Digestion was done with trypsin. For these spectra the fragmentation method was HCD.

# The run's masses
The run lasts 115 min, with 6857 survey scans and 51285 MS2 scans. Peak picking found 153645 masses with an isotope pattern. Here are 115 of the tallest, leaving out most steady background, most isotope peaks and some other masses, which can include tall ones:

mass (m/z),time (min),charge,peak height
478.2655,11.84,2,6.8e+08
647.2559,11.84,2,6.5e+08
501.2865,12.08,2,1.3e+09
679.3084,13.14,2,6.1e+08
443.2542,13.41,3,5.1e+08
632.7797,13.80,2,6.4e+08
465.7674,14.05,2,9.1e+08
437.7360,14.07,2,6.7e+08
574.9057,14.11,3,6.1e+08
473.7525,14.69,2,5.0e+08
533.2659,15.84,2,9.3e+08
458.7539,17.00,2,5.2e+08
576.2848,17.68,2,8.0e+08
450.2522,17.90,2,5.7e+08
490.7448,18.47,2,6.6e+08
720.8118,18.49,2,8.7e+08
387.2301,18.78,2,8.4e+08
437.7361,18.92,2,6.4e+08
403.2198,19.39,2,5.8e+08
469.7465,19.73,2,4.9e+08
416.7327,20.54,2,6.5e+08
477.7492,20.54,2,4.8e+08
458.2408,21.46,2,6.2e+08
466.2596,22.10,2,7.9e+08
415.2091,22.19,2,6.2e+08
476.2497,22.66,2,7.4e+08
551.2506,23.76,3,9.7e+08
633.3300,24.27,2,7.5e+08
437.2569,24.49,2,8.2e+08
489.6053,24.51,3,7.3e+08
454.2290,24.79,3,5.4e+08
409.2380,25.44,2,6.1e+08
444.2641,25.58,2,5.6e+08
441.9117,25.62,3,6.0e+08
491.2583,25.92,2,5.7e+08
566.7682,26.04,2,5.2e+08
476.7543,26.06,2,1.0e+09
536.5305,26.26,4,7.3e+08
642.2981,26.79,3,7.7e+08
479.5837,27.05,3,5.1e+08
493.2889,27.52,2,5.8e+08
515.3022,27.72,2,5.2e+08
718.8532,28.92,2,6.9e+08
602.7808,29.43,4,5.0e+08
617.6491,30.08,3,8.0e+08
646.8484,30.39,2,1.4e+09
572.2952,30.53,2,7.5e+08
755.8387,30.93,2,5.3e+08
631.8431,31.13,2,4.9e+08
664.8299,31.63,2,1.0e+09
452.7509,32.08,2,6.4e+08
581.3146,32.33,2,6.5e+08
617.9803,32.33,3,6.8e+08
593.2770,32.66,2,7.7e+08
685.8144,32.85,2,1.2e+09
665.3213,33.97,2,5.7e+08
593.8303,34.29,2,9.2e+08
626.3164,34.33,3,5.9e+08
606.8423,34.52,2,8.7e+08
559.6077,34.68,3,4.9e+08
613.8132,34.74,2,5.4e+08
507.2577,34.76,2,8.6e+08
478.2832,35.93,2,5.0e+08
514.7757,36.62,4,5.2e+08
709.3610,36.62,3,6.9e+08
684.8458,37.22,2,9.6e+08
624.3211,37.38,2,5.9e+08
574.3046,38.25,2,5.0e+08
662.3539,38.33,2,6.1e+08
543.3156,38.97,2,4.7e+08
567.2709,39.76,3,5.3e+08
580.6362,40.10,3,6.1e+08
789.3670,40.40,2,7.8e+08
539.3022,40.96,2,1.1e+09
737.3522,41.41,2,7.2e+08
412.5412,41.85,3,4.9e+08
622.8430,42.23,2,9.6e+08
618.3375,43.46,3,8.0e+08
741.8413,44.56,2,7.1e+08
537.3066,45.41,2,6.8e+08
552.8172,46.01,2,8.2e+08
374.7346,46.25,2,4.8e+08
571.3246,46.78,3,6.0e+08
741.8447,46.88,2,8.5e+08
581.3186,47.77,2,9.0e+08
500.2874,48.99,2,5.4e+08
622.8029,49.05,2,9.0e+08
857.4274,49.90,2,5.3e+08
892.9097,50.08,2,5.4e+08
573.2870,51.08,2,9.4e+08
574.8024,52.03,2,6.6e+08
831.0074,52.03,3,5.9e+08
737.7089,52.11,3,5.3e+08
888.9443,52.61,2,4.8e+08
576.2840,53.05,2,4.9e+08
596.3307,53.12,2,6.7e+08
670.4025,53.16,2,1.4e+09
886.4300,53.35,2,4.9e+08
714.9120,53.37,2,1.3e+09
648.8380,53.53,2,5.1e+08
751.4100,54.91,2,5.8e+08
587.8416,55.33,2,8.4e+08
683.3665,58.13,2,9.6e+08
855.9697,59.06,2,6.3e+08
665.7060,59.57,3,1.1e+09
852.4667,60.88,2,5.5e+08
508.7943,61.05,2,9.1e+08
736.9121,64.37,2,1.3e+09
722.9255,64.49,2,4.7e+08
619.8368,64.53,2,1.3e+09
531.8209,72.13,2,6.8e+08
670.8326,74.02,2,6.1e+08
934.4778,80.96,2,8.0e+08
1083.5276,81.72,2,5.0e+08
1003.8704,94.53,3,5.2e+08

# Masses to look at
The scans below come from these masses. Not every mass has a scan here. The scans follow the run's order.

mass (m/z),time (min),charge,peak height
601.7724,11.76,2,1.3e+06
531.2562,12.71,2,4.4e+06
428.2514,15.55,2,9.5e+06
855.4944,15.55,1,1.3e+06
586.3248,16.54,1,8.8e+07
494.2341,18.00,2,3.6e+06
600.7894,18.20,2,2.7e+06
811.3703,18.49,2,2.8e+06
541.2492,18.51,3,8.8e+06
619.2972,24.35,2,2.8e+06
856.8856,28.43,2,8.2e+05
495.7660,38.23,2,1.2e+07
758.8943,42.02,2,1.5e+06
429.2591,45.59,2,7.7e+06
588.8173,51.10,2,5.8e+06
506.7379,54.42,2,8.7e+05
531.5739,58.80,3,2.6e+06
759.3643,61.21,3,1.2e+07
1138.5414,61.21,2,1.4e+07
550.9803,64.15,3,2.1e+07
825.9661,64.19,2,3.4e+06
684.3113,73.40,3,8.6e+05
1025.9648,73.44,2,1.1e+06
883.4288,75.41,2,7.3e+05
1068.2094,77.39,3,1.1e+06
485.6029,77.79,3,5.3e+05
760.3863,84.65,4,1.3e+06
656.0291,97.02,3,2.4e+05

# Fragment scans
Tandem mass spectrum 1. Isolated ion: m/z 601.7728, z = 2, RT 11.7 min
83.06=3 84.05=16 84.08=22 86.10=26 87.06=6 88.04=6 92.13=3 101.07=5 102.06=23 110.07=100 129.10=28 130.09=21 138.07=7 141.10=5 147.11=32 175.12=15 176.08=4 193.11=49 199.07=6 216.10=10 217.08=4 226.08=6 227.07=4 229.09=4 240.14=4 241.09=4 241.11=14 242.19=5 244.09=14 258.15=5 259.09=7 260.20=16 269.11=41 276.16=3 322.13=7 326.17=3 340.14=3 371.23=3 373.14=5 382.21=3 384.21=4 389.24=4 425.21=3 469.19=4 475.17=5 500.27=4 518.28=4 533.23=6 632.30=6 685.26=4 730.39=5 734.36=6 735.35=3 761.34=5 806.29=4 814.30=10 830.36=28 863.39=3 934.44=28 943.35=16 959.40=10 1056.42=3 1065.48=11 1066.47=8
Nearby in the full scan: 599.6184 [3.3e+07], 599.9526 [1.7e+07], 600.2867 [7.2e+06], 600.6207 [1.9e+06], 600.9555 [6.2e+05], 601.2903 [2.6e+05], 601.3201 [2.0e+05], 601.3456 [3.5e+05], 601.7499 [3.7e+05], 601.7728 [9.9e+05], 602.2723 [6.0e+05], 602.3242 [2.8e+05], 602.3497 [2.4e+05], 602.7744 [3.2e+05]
Assignment: HMAESEEELK, 0.99
Annotated peaks: 84.05 immonium E-H2O | 84.08 immonium K-NH3 | 86.10 immonium L/I | 102.06 immonium E | 110.07 immonium H | 129.10 y1-H2O | 130.09 y1-NH3 | 147.11 y1 | 199.07 internal ES-H2O | 217.08 internal ES | 241.11 a2 | 242.19 y2-H2O | 259.09 internal EE | 260.20 y2 | 269.11 b2 | 322.13 b3-H2O | 340.14 b3 | 371.23 y3-H2O | 389.24 y3 | 469.19 b4 | 500.27 y4-H2O | 518.28 y4 | 685.26 b6 | 734.36 y6 | 814.30 b7 | 863.39 y7 | 934.44 y8 | 943.35 b8 | 1065.48 y9

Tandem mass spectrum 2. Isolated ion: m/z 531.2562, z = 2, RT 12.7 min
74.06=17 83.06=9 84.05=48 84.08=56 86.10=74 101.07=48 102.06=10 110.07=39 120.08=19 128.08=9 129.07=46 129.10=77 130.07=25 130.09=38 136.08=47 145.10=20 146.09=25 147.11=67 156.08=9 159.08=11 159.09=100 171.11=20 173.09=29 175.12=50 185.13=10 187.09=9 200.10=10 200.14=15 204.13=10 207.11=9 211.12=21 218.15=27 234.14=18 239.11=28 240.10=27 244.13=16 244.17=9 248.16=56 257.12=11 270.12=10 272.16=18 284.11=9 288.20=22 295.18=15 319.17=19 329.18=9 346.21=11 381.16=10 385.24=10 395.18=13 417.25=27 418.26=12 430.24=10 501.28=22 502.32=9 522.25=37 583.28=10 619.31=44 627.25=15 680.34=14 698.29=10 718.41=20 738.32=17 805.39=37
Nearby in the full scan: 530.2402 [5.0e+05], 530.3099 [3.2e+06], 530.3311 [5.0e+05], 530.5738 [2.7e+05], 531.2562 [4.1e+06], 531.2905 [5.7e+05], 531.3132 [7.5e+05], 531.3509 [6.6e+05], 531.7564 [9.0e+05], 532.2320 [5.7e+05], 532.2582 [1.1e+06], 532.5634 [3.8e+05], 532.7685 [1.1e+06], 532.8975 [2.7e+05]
Assignment: QQWSDAQAK, 0.99
Annotated peaks: 84.05 immonium Q-NH3 | 84.08 immonium K-NH3 | 101.07 a1 | 129.10 y1-H2O | 130.09 y1-NH3 | 147.11 y1 | 159.09 immonium W | 200.14 y2-H2O | 218.15 y2 | 239.11 b2-H2O | 240.10 b2-NH3 | 257.12 b2 | 329.18 y3-NH3 | 346.21 y3 | 417.25 y4 | 522.25 p-H2O++ | 619.31 y6 | 627.25 b5-H2O | 698.29 b6-H2O | 805.39 y7

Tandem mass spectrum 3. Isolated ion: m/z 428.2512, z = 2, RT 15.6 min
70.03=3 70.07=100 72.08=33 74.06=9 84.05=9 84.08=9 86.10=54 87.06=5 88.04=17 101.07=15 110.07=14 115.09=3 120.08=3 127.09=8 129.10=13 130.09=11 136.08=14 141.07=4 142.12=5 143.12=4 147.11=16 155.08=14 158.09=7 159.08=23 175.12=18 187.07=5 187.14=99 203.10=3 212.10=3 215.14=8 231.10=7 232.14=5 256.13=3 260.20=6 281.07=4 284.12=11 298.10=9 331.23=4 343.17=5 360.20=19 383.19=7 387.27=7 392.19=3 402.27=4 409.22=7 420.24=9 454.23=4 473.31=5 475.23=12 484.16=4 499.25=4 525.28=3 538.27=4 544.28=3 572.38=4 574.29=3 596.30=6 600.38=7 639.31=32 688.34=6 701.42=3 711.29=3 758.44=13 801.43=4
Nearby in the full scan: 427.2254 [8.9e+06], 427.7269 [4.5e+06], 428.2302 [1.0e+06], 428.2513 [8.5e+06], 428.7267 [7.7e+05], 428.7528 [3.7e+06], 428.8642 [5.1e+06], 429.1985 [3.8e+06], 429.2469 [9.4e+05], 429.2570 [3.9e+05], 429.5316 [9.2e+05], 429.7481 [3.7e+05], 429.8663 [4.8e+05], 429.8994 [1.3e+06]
Assignment: PGEVAAAIK, 0.90
Annotated peaks: 70.07 immonium P | 72.08 immonium V | 84.05 immonium E-H2O | 84.08 immonium K-NH3 | 86.10 immonium L/I | 127.09 a2 | 129.10 y1-H2O | 130.09 y1-NH3 | 147.11 y1 | 155.08 b2 | 159.08 internal GE-CO | 187.07 internal GE | 256.13 a3 | 260.20 y2 | 284.12 b3 | 331.23 y3 | 383.19 b4 | 402.27 y4 | 454.23 b5 | 473.31 y5 | 572.38 y6 | 596.30 b7 | 701.42 y7 | 758.44 y8

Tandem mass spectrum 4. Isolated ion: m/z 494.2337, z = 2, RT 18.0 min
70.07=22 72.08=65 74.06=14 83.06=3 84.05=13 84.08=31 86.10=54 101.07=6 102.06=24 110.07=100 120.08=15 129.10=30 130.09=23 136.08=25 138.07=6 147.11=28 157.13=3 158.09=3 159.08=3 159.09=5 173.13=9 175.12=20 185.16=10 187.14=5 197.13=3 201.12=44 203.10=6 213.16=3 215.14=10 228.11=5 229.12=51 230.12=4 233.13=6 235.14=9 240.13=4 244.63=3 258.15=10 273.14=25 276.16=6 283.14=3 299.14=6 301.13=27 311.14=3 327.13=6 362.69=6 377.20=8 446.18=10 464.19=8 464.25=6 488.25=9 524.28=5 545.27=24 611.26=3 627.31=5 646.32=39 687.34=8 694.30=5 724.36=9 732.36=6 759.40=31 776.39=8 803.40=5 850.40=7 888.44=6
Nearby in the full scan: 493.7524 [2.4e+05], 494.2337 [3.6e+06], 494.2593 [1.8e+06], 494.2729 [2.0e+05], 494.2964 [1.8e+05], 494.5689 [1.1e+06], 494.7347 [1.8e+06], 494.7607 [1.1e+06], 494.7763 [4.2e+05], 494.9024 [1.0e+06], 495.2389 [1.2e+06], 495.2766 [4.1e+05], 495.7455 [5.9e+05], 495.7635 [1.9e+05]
Assignment: HYYFTEK, 0.99
Annotated peaks: 74.06 immonium T | 84.05 immonium E-H2O | 84.08 immonium K-NH3 | 102.06 immonium E | 110.07 immonium H | 120.08 immonium F | 129.10 y1-H2O | 130.09 y1-NH3 | 136.08 immonium Y | 147.11 y1 | 258.15 y2-H2O | 273.14 a2 | 276.16 y2 | 301.13 b2 | 377.20 y3 | 446.18 b3-H2O | 464.19 b3 | 524.28 y4 | 611.26 b4 | 687.34 y5 | 694.30 b5-H2O | 850.40 y6
Further peaks fit a co-eluting peptide: VEITGPTDR (2+, m/z 494.26): 175.12 y1 | 229.12 b2 | 488.25 y4 | 545.27 y5 | 646.32 y6 | 759.40 y7 | 888.44 y8

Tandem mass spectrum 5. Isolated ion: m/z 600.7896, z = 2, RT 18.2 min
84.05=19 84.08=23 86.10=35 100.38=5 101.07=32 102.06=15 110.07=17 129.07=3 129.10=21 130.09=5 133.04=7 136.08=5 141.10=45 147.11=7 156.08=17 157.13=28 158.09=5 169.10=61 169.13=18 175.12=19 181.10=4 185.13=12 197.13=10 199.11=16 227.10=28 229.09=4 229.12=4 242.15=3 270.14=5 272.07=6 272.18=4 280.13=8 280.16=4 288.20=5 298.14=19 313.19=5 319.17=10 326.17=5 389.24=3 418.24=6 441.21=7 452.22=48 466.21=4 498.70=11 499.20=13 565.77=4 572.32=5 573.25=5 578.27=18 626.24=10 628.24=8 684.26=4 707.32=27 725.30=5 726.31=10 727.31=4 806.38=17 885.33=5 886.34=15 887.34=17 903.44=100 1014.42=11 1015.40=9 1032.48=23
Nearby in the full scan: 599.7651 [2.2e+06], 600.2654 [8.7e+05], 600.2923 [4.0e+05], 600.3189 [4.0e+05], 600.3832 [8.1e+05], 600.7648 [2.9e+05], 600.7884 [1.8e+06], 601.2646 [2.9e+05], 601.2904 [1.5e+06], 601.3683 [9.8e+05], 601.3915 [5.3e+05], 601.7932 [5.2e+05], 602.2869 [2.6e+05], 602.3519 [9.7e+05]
Assignment: APEPVEC[Carbamidomethyl]VGSR, 0.99
Annotated peaks: 84.05 immonium E-H2O | 102.06 immonium E | 133.04 immonium C(cam) | 141.10 a2 | 158.09 y1-NH3 | 169.10 b2 | 169.13 internal PV-CO | 175.12 y1 | 197.13 internal PV | 199.11 internal PE-CO | 227.10 internal PE | 229.12 internal VE | 270.14 a3 | 280.13 b3-H2O | 298.14 b3 | 319.17 y3 | 326.17 internal EPV | 418.24 y4 | 452.22 y8++ | 578.27 y5 | 707.32 y6 | 806.38 y7 | 903.44 y8 | 1032.48 y9

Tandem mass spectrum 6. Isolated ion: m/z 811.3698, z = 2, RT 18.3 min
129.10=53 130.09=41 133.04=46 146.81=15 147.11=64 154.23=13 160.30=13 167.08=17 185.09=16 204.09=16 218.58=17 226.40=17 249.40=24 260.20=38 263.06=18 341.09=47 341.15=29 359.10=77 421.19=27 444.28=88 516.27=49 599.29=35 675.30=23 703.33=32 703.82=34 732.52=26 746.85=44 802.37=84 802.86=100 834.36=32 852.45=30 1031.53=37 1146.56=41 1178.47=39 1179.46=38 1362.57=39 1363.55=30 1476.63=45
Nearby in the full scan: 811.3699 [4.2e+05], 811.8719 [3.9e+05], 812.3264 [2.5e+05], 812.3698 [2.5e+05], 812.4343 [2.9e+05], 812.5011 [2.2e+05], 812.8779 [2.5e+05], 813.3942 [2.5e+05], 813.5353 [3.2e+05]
Assignment: ESC[Carbamidomethyl]VDSRPSC[Carbamidomethyl]PSLK, 0.99
Annotated peaks: 129.10 y1-H2O | 130.09 y1-NH3 | 133.04 immonium C(cam) | 147.11 y1 | 167.08 internal PS-H2O | 185.09 internal PS | 260.20 y2 | 359.10 b3-H2O | 444.28 y4 | 516.27 y9++ | 703.33 y12++ | 746.85 y13++ | 802.37 p-H2O++ | 802.86 p-NH3++ | 834.36 b7 | 1031.53 y9 | 1146.56 y10 | 1178.47 b10 | 1362.57 b12

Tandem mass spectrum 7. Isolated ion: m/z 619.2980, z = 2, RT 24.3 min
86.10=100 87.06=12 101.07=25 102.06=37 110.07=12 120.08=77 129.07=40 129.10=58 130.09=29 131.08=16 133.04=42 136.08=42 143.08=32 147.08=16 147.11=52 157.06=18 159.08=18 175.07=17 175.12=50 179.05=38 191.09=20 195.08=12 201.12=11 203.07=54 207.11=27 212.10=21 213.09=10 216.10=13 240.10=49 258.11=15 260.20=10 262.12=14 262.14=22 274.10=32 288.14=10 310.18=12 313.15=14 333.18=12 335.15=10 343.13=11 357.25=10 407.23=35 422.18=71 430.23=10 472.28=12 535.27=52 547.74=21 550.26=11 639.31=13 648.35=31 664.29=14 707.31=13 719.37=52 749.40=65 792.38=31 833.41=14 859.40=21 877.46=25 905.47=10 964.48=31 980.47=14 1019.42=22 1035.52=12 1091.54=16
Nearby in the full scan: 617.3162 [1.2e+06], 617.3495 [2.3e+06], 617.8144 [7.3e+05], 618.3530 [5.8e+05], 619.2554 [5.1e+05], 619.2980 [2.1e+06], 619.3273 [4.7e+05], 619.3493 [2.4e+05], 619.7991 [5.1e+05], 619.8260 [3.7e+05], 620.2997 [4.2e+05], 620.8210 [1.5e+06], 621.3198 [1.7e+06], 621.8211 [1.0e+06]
Assignment: SDASQTLISC[Carbamidomethyl]R, 0.99
Annotated peaks: 86.10 immonium L/I | 101.07 immonium Q | 133.04 immonium C(cam) | 175.07 a2 | 175.12 y1 | 203.07 b2 | 274.10 b3 | 335.15 y2 | 343.13 b4-H2O | 422.18 y3 | 430.23 y7-H2O++ | 535.27 y4 | 648.35 y5 | 749.40 y6 | 877.46 y7 | 964.48 y8 | 1035.52 y9

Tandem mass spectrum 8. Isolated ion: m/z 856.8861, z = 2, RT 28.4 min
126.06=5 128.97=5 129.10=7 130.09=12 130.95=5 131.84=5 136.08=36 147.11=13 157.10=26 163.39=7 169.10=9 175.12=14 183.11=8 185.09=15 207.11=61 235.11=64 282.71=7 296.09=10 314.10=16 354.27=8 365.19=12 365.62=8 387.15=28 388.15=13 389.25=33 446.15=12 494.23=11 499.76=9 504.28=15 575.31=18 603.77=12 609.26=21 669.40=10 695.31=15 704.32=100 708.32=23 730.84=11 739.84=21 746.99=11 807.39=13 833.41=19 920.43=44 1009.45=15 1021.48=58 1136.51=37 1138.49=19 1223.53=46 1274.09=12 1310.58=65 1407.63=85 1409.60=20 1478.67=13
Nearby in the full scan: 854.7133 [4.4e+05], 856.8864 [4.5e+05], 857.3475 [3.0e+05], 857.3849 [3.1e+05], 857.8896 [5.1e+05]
Assignment: AYAPSSDTSEEADLTR, 0.99
Annotated peaks: 136.08 immonium Y | 157.10 internal PS-CO | 169.10 internal AP | 175.12 y1 | 185.09 internal PS | 207.11 a2 | 235.11 b2 | 387.15 internal PSSD | 389.25 y3 | 504.28 y4 | 575.31 y5 | 603.77 y11-NH3++ | 695.31 y13-H2O++ | 704.32 y13++ | 730.84 y14-H2O++ | 739.84 y14++ | 833.41 y7 | 920.43 y8 | 1021.48 y9 | 1136.51 y10 | 1223.53 y11 | 1310.58 y12 | 1407.63 y13 | 1478.67 y14

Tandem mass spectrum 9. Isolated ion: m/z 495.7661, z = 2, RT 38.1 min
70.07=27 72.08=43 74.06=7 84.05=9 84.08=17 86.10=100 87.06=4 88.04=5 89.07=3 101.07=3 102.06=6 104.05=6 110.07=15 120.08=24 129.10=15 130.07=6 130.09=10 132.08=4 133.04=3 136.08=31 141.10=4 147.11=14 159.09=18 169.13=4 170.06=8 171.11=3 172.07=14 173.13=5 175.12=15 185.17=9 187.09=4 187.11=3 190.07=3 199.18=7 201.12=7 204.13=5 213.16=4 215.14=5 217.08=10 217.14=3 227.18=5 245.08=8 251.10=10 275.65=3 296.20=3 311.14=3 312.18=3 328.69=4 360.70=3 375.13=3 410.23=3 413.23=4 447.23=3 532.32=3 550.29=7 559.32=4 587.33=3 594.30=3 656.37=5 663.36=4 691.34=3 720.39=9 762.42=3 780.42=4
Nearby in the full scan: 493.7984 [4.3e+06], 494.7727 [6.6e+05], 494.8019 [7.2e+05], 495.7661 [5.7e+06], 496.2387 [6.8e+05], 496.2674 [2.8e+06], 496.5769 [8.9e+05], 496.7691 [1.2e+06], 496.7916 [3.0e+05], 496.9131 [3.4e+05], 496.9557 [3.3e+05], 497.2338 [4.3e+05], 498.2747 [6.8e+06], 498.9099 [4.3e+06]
Assignment: GNVGLHTHR, 0.90
Annotated peaks: 72.08 immonium V | 74.06 immonium T | 86.10 immonium L/I | 87.06 immonium N | 110.07 immonium H | 172.07 b2 | 175.12 y1 | 275.65 y4++ | 311.14 b4-NH3 | 312.18 y2 | 360.70 y6++ | 410.23 y7++ | 413.23 y3 | 550.29 y4 | 720.39 y6

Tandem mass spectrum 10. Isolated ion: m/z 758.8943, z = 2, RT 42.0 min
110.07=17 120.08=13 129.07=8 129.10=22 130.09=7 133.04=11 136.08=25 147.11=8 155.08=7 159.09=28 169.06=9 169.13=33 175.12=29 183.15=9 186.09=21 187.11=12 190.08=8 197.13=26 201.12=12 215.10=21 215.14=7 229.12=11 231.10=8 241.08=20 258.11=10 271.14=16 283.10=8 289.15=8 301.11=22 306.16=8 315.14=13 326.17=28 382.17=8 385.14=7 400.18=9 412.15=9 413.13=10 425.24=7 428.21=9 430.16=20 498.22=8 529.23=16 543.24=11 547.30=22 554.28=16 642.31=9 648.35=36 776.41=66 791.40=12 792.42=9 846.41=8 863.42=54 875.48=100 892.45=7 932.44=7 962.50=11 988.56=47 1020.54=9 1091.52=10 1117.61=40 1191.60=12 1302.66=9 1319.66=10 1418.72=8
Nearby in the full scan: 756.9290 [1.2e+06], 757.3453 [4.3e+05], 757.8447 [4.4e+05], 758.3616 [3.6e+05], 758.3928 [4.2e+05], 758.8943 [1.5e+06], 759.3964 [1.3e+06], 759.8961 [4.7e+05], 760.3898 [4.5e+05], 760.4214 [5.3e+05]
Assignment: VDGQEIVQTGAIMR, 0.99
Annotated peaks: 175.12 y1 | 187.11 a2 | 215.10 b2 | 301.11 internal DGQ | 306.16 y2 | 382.17 b4-H2O | 400.18 b4 | 428.21 internal GQEI | 430.16 internal DGQE | 529.23 b5 | 547.30 y5 | 642.31 b6 | 648.35 y6 | 776.41 y7 | 875.48 y8 | 988.56 y9 | 1117.61 y10

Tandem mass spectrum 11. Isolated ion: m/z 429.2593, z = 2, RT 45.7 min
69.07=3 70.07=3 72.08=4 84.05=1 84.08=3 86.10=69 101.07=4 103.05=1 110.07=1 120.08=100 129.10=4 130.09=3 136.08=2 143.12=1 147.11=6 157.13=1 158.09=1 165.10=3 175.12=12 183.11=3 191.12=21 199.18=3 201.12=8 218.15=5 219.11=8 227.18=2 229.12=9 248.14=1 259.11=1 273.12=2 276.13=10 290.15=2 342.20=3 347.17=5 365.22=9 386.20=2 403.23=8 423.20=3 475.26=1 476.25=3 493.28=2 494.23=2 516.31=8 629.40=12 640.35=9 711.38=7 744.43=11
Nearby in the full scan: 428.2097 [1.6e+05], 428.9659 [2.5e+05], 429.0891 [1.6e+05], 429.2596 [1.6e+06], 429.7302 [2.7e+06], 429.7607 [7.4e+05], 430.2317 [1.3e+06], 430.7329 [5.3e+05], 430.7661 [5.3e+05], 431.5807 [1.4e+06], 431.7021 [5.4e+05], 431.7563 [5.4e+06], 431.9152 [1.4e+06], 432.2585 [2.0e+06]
Assignment: IDLLLDR, 0.99
Annotated peaks: 86.10 immonium L/I | 158.09 y1-NH3 | 175.12 y1 | 201.12 a2 | 229.12 b2 | 273.12 y2-NH3 | 290.15 y2 | 342.20 b3 | 386.20 y3-NH3 | 403.23 y3 | 516.31 y4 | 629.40 y5 | 744.43 y6

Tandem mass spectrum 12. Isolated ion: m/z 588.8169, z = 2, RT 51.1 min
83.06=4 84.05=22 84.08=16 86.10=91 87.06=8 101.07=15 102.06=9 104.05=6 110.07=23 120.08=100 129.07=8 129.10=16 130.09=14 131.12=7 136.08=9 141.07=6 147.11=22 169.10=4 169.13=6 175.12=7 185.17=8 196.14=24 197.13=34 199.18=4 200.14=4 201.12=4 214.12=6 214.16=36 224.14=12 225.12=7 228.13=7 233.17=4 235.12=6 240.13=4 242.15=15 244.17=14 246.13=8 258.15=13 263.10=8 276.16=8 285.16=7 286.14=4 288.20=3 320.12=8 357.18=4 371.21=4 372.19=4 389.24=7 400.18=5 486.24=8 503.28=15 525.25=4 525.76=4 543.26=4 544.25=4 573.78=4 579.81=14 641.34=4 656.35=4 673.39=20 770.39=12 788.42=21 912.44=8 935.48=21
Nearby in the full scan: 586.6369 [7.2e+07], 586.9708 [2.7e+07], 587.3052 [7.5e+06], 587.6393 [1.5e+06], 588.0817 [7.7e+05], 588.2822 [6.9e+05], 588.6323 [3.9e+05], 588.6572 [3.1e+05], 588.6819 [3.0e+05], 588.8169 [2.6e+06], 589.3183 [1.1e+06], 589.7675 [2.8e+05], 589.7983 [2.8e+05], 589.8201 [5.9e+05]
Assignment: QLFDGINLEK, 0.99
Annotated peaks: 84.05 immonium E-H2O | 84.08 immonium K-NH3 | 86.10 immonium L/I | 87.06 immonium N | 101.07 a1 | 102.06 immonium E | 120.08 immonium F | 129.10 y1-H2O | 130.09 y1-NH3 | 147.11 y1 | 200.14 internal IN-CO | 214.16 a2 | 224.14 b2-H2O | 225.12 b2-NH3 | 228.13 internal IN | 242.15 b2 | 258.15 y2-H2O | 263.10 internal FD | 276.16 y2 | 285.16 internal GIN | 320.12 internal FDG | 357.18 internal NLE | 371.21 b3-H2O | 372.19 b3-NH3 | 389.24 y3 | 400.18 internal DGIN | 486.24 b4-H2O | 503.28 y4 | 543.26 b5-H2O | 579.81 p-H2O++ | 673.39 y6 | 770.39 b7-H2O | 788.42 y7 | 935.48 y8

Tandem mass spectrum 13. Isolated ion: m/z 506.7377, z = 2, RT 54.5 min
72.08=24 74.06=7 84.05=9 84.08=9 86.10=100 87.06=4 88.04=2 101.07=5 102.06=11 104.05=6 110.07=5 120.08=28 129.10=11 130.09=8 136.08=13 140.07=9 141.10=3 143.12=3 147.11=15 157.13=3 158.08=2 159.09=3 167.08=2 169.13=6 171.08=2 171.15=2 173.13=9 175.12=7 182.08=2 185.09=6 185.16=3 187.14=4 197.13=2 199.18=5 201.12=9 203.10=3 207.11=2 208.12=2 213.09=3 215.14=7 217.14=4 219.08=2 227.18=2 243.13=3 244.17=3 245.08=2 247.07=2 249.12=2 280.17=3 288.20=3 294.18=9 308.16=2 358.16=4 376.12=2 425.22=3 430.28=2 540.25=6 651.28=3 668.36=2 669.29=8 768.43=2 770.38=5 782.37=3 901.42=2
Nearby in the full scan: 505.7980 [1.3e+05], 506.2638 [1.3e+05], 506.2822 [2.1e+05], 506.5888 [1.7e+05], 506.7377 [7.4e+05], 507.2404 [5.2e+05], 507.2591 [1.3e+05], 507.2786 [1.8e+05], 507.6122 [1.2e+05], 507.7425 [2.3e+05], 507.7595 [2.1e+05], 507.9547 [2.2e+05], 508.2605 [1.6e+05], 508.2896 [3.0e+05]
Assignment: ETLEDMFK, 0.99
Annotated peaks: 74.06 immonium T | 84.05 immonium E-H2O | 84.08 immonium K-NH3 | 86.10 immonium L/I | 88.04 immonium D | 102.06 a1 | 104.05 immonium M | 120.08 immonium F | 129.10 y1-H2O | 130.09 y1-NH3 | 147.11 y1 | 187.14 internal TL-CO | 197.13 internal TL-H2O | 203.10 a2 | 213.09 b2-H2O | 215.14 internal TL | 219.08 internal DM-CO | 243.13 internal LE | 245.08 internal ED | 247.07 internal DM | 294.18 y2 | 358.16 internal LED | 376.12 internal EDM | 425.22 y3 | 540.25 y4 | 651.28 y5-H2O | 669.29 y5 | 782.37 y6

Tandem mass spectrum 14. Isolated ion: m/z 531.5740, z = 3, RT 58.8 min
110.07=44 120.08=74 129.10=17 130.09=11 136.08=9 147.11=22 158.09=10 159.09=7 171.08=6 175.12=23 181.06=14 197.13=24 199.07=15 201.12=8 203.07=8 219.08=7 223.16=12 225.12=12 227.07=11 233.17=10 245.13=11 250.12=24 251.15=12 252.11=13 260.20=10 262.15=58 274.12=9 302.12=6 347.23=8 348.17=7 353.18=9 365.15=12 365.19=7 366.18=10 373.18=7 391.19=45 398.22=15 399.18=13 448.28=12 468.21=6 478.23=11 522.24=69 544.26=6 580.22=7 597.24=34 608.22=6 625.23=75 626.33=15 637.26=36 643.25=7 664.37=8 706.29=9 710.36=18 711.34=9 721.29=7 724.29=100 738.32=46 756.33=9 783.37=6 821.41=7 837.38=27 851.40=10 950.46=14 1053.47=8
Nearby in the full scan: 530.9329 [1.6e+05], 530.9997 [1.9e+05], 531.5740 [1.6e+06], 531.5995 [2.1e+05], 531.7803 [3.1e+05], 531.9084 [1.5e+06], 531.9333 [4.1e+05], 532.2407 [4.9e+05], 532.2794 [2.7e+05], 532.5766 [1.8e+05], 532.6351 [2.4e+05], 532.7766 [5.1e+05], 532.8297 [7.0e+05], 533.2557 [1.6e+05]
Assignment: EDFNHLISDMESR, 0.99
Annotated peaks: 110.07 immonium H | 120.08 immonium F | 158.09 y1-NH3 | 175.12 y1 | 201.12 internal IS | 203.07 internal SD | 223.16 internal HL-CO | 227.07 b2-H2O | 245.13 y2-NH3 | 251.15 internal HL | 252.11 internal NH | 262.15 y2 | 365.19 internal NHL | 373.18 y3-H2O | 391.19 y3 | 399.18 internal FNH | 522.24 y4 | 544.26 y9++ | 625.23 b5-H2O | 637.26 y5 | 643.25 b5 | 706.29 y6-H2O | 724.29 y6 | 738.32 b6-H2O | 756.33 b6 | 837.38 y7 | 851.40 b7-H2O | 950.46 y8 | 1053.47 b9-H2O

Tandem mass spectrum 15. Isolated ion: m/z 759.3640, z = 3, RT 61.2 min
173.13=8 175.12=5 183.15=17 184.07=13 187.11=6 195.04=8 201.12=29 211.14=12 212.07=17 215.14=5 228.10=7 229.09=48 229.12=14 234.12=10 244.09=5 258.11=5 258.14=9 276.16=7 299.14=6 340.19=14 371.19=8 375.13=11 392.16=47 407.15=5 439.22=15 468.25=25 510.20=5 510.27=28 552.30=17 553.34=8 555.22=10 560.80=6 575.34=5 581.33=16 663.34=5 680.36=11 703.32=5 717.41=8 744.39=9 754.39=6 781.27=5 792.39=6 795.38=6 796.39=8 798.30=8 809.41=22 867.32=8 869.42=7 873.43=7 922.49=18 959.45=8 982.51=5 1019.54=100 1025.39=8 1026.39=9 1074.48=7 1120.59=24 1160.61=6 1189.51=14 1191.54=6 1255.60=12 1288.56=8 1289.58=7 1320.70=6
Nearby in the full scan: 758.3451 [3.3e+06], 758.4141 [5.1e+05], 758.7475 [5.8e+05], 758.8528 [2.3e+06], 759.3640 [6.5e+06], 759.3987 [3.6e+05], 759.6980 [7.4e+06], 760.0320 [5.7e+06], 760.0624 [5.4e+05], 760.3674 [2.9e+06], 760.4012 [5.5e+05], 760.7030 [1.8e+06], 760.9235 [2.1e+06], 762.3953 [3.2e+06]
Assignment: NNYYGGESASLTPLEQLYEK, 0.99
Annotated peaks: 173.13 internal SL-CO | 183.15 internal PL-CO | 201.12 internal SL | 211.14 internal PL | 212.07 b2-NH3 | 215.14 internal LT | 229.09 b2 | 244.09 internal GGE | 258.11 internal EQ | 258.14 y2-H2O | 276.16 y2 | 340.19 internal PLE | 371.19 internal LEQ | 375.13 b3-NH3 | 392.16 b3 | 407.15 internal YGGE | 439.22 y3 | 468.25 internal PLEQ | 510.27 y8++ | 552.30 y4 | 555.22 b4 | 560.80 y9++ | 581.33 internal PLEQL | 663.34 y5-NH3 | 680.36 y5 | 744.39 internal PLEQLY | 781.27 b7-NH3 | 798.30 b7 | 809.41 y6 | 867.32 b8-H2O | 922.49 y7 | 1019.54 y8 | 1025.39 b10-H2O | 1026.39 b10-NH3 | 1120.59 y9 | 1320.70 y11

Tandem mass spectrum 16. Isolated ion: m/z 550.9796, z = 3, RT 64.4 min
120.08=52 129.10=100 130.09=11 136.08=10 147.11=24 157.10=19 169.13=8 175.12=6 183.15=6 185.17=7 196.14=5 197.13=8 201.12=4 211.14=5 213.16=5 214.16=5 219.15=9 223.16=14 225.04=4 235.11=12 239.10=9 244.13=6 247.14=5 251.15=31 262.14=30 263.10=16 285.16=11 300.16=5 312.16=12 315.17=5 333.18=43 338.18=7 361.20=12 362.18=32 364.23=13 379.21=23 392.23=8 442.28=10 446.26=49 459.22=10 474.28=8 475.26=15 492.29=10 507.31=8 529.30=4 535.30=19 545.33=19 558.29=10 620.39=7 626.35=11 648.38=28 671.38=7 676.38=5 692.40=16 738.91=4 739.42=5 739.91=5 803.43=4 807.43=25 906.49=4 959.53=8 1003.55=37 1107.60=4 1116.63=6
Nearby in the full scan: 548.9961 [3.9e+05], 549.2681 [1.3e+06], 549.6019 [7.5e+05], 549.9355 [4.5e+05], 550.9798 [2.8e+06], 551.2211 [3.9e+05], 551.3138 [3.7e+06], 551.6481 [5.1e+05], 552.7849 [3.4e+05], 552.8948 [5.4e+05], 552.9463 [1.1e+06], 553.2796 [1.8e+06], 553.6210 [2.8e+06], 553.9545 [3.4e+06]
Assignment: GVQIHLPVDFVIADK, 0.99
Annotated peaks: 120.08 immonium F | 129.10 a2 | 130.09 y1-NH3 | 147.11 y1 | 157.10 b2 | 169.13 internal PV-CO | 183.15 internal LP-CO | 185.17 internal VI-CO | 197.13 internal PV | 211.14 internal LP | 213.16 internal VI | 219.15 internal FV-CO | 223.16 internal IH-CO | 235.11 internal DF-CO | 244.13 y2-H2O | 247.14 internal FV | 251.15 internal IH | 262.14 y2 | 263.10 internal DF | 285.16 b3 | 300.16 internal IAD | 312.16 internal PVD | 315.17 y3-H2O | 333.18 y3 | 364.23 internal IHL | 379.21 internal QIH | 446.26 y4 | 459.22 internal PVDF | 492.29 internal QIHL | 507.31 a5 | 535.30 b5 | 545.33 y5 | 558.29 internal PVDFV | 620.39 a6 | 648.38 b6 | 671.38 internal PVDFVI | 692.40 y6 | 738.91 y13-H2O++ | 739.42 y13-H2O++ isotope | 807.43 y7 | 906.49 y8 | 959.53 b9 | 1003.55 y9 | 1116.63 y10

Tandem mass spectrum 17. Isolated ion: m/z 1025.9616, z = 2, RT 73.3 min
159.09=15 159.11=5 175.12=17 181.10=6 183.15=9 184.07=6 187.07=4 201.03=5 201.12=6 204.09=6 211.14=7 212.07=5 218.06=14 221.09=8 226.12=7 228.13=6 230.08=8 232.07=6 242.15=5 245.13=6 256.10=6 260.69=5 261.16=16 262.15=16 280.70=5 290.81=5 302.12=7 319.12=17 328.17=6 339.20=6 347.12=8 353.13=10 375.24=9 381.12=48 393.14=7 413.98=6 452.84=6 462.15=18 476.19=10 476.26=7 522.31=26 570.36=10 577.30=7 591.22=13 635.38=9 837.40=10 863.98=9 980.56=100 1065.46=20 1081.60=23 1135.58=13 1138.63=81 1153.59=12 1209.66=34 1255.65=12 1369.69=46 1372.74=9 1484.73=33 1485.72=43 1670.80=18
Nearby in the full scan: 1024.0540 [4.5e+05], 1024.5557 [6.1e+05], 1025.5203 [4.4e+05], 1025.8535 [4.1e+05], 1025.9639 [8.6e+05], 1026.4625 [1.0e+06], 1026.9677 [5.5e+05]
Assignment: YGC[Carbamidomethyl]WDC[Carbamidomethyl]AGTPTFLFISR, 0.99
Annotated peaks: 159.09 immonium W | 175.12 y1 | 201.12 internal IS | 218.06 internal GC[Carbamidomethyl] | 221.09 b2 | 232.07 internal C[Carbamidomethyl]A | 245.13 y2-NH3 | 262.15 y2 | 302.12 internal WD | 319.12 internal C[Carbamidomethyl]W-CO | 347.12 internal C[Carbamidomethyl]W | 353.13 a3 | 375.24 y3 | 381.12 b3 | 462.15 internal C[Carbamidomethyl]WD | 522.31 y4 | 635.38 y5 | 980.56 y8 | 1081.60 y9 | 1138.63 y10 | 1209.66 y11 | 1369.69 y12 | 1484.73 y13 | 1485.72 y13 isotope | 1670.80 y14

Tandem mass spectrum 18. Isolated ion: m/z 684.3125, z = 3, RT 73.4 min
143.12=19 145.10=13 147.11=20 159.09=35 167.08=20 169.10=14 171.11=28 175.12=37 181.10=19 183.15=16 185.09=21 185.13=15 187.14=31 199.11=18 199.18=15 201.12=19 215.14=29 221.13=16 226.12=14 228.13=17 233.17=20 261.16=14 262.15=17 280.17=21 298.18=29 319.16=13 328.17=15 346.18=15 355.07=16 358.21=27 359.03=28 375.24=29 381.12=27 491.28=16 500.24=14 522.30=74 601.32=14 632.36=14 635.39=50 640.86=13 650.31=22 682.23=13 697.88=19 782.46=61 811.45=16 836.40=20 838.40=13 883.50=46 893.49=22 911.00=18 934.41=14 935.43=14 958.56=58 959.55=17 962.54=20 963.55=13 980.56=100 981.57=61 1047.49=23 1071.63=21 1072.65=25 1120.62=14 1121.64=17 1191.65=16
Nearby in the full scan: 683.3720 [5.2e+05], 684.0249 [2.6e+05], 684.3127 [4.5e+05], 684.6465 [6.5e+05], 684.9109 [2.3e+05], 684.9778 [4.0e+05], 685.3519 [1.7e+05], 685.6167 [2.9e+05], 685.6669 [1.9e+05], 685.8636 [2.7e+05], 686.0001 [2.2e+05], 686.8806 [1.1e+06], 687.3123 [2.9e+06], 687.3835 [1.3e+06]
The same neutral mass as scan 17, at another charge and at about the same time. The peaks in common include scan 17's b3, y1, y2, y3, y4, y5 and y8.
Assignment: YGC[Carbamidomethyl]WDC[Carbamidomethyl]AGTPTFLFISR, 0.99
Annotated peaks: 159.09 immonium W | 175.12 y1 | 262.15 y2 | 328.17 internal PTF-H2O | 346.18 internal PTF | 358.21 y3-NH3 | 375.24 y3 | 381.12 b3 | 522.30 y4 | 635.39 y5 | 682.23 b5 | 782.46 y6 | 883.50 y7 | 935.43 y16-H2O++ | 980.56 y8 | 1120.62 y10-H2O | 1191.65 y11-H2O

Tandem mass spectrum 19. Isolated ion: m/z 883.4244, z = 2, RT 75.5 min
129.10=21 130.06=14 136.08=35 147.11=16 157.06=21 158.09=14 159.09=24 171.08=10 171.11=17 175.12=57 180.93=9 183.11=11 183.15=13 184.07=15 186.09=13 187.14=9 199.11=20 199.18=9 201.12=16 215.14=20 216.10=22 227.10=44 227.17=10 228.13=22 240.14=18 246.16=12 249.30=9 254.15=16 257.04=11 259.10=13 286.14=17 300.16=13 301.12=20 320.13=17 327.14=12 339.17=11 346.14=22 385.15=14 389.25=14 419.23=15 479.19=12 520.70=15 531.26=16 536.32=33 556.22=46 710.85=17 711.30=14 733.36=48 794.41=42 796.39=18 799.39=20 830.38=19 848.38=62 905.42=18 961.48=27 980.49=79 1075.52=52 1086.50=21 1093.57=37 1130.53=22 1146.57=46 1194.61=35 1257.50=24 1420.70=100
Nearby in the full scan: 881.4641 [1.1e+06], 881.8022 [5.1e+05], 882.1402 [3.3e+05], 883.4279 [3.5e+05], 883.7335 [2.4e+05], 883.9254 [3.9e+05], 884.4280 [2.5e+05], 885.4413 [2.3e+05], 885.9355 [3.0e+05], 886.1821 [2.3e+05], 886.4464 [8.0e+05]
Assignment: GSNSPETLWEEFTLR, 0.99
Annotated peaks: 158.09 y1-NH3 | 159.09 immonium W | 175.12 y1 | 259.10 b3 | 346.14 b4 | 389.25 y3 | 536.32 y4 | 794.41 y6 | 980.49 y7 | 1093.57 y8 | 1194.61 y9 | 1420.70 y11

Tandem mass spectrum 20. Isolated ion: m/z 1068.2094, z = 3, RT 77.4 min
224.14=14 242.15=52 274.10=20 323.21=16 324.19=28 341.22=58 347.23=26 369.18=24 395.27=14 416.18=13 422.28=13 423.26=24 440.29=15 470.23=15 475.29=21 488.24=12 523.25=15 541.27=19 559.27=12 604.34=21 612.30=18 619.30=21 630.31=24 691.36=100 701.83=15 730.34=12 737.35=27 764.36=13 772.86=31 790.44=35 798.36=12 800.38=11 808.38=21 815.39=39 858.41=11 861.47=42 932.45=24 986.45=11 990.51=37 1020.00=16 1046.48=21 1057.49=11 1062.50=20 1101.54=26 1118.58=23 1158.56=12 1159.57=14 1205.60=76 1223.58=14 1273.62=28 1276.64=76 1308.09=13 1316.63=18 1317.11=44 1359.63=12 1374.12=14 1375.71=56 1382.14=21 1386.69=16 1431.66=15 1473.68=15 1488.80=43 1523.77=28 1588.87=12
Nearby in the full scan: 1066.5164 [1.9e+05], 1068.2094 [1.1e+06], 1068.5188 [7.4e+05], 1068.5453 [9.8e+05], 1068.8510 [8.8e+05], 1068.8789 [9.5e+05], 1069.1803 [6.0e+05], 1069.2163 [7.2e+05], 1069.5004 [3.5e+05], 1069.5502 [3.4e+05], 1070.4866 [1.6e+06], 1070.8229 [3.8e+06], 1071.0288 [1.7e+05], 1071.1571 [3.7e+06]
Assignment: DGTITAANASTLNDGAAAVIVASQEAVSEQSLK, 0.99
Annotated peaks: 242.15 internal AAV | 274.10 b3 | 347.23 y3 | 369.18 b4-H2O | 416.18 internal ASQE | 470.23 b5-H2O | 475.29 y4 | 488.24 b5 | 541.27 b6-H2O | 559.27 b6 | 604.34 y5 | 612.30 b7-H2O | 630.31 b7 | 691.36 y6 | 790.44 y7 | 798.36 b9-NH3 | 815.39 b9 | 861.47 y8 | 986.45 b11-NH3 | 990.51 y9 | 1101.54 y10-NH3 | 1118.58 y10 | 1205.60 y11 | 1276.64 y12 | 1375.71 y13 | 1473.68 b16 | 1488.80 y14

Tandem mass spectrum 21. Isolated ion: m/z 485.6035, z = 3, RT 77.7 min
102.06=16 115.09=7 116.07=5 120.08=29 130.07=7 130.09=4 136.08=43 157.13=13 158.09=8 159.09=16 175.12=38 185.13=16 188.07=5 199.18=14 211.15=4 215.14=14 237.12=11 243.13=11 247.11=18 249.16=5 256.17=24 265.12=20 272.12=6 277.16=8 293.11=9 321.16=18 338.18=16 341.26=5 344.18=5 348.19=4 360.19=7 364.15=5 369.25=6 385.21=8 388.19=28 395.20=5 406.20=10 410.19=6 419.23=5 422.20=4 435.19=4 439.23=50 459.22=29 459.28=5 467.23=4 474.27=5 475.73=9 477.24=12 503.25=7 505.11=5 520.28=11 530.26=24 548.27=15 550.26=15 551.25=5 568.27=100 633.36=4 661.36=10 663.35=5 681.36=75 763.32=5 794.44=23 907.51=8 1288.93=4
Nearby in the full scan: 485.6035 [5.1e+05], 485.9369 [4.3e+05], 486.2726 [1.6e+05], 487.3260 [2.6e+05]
Assignment: EYLAALLLETYR, 0.99
Annotated peaks: 102.06 a1 | 136.08 immonium Y | 157.13 internal LA-CO | 158.09 y1-NH3 | 175.12 y1 | 185.13 internal LA | 215.14 internal LE-CO | 243.13 internal LE | 249.16 internal YL-CO | 256.17 internal LAA | 265.12 a2 | 277.16 internal YL | 293.11 b2 | 321.16 y2-NH3 | 338.18 y2 | 344.18 internal LET | 348.19 internal YLA | 369.25 internal LAAL | 388.19 b3-H2O | 406.20 b3 | 419.23 internal YLAA | 422.20 y3-NH3 | 439.23 y3 | 459.22 b4-H2O | 477.24 b4 | 520.28 a5 | 530.26 b5-H2O | 548.27 b5 | 550.26 y4-H2O | 568.27 y4 | 633.36 a6 | 661.36 b6 | 663.35 y5-H2O | 681.36 y5 | 794.44 y6

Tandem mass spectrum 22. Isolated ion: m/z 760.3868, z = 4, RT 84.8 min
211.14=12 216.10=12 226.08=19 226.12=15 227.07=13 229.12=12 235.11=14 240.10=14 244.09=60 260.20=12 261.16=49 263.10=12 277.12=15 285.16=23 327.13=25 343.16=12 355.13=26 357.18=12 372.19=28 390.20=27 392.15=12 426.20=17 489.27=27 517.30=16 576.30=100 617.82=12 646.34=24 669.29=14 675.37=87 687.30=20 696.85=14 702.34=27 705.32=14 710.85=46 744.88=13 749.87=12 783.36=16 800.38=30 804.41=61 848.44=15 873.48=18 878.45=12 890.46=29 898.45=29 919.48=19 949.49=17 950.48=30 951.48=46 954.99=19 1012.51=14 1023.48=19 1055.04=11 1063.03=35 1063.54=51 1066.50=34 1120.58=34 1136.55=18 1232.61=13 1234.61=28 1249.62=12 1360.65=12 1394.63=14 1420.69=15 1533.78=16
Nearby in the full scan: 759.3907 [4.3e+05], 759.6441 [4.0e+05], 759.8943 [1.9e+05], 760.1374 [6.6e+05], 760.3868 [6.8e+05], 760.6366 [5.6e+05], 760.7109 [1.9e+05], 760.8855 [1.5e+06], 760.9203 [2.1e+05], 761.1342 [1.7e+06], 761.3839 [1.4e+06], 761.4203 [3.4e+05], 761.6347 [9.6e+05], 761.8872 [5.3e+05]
Assignment: NETVDQLITDLGQLHQDNLMLEEQIK via the M+1 peak, 0.99
Annotated peaks: 216.10 a2 | 226.08 b2-H2O | 227.07 b2-NH3 | 244.09 b2 | 260.20 y2 | 327.13 b3-H2O | 343.16 internal VDQ | 426.20 b4-H2O | 517.30 y4 | 646.34 y5 | 669.29 b6-H2O | 687.30 b6 | 783.36 b7-NH3 | 800.38 b7 | 890.46 y7 | 898.45 y15++ | 954.99 y16++ | 1012.51 y17++ | 1063.03 y18++ | 1063.54 y18++ isotope | 1232.61 y10 | 1360.65 y11

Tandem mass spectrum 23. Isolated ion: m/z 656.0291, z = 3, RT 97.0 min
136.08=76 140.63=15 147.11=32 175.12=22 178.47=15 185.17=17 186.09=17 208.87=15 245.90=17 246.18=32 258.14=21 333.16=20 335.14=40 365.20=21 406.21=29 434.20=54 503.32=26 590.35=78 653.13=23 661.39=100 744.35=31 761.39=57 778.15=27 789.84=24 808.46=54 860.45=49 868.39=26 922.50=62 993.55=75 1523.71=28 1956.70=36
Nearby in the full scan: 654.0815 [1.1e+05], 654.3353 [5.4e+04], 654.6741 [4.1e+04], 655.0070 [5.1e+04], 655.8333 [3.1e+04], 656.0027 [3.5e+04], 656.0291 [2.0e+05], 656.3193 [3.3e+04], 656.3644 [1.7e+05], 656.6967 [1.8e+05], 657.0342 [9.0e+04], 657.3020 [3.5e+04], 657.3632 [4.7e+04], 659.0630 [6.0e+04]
Assignment: YGNVIDVVIANFASSGLVK, 0.99
Annotated peaks: 136.08 immonium Y | 147.11 y1 | 186.09 internal AN | 246.18 y2 | 258.14 internal SGL | 333.16 internal ANF | 335.14 b3 | 406.21 a4 | 434.20 b4 | 503.32 y5 | 590.35 y6 | 661.39 y7 | 744.35 b7-NH3 | 761.39 b7 | 808.46 y8 | 860.45 b8 | 922.50 y9 | 993.55 y10

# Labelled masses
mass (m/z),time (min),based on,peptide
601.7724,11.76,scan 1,HMAESEEELK
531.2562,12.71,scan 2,QQWSDAQAK
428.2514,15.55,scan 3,PGEVAAAIK
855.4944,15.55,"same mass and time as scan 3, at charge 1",PGEVAAAIK
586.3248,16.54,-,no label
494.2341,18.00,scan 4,HYYFTEK
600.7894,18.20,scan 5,APEPVEC[Carbamidomethyl]VGSR
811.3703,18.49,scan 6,ESC[Carbamidomethyl]VDSRPSC[Carbamidomethyl]PSLK
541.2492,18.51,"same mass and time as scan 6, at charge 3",ESC[Carbamidomethyl]VDSRPSC[Carbamidomethyl]PSLK
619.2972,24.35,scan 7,SDASQTLISC[Carbamidomethyl]R
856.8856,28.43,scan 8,AYAPSSDTSEEADLTR
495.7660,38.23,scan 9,GNVGLHTHR
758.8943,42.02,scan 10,VDGQEIVQTGAIMR
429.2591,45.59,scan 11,IDLLLDR
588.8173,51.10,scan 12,QLFDGINLEK
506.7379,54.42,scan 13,ETLEDMFK
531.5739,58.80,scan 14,EDFNHLISDMESR
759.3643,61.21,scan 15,NNYYGGESASLTPLEQLYEK
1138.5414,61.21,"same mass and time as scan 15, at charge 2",NNYYGGESASLTPLEQLYEK
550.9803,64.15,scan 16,GVQIHLPVDFVIADK
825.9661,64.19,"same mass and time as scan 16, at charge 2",GVQIHLPVDFVIADK
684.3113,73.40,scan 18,YGC[Carbamidomethyl]WDC[Carbamidomethyl]AGTPTFLFISR
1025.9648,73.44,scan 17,YGC[Carbamidomethyl]WDC[Carbamidomethyl]AGTPTFLFISR
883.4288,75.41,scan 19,GSNSPETLWEEFTLR
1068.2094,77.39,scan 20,DGTITAANASTLNDGAAAVIVASQEAVSEQSLK
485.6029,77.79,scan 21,EYLAALLLETYR
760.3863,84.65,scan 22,NETVDQLITDLGQLHQDNLMLEEQIK via the M+1 peak
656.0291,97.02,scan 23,YGNVIDVVIANFASSGLVK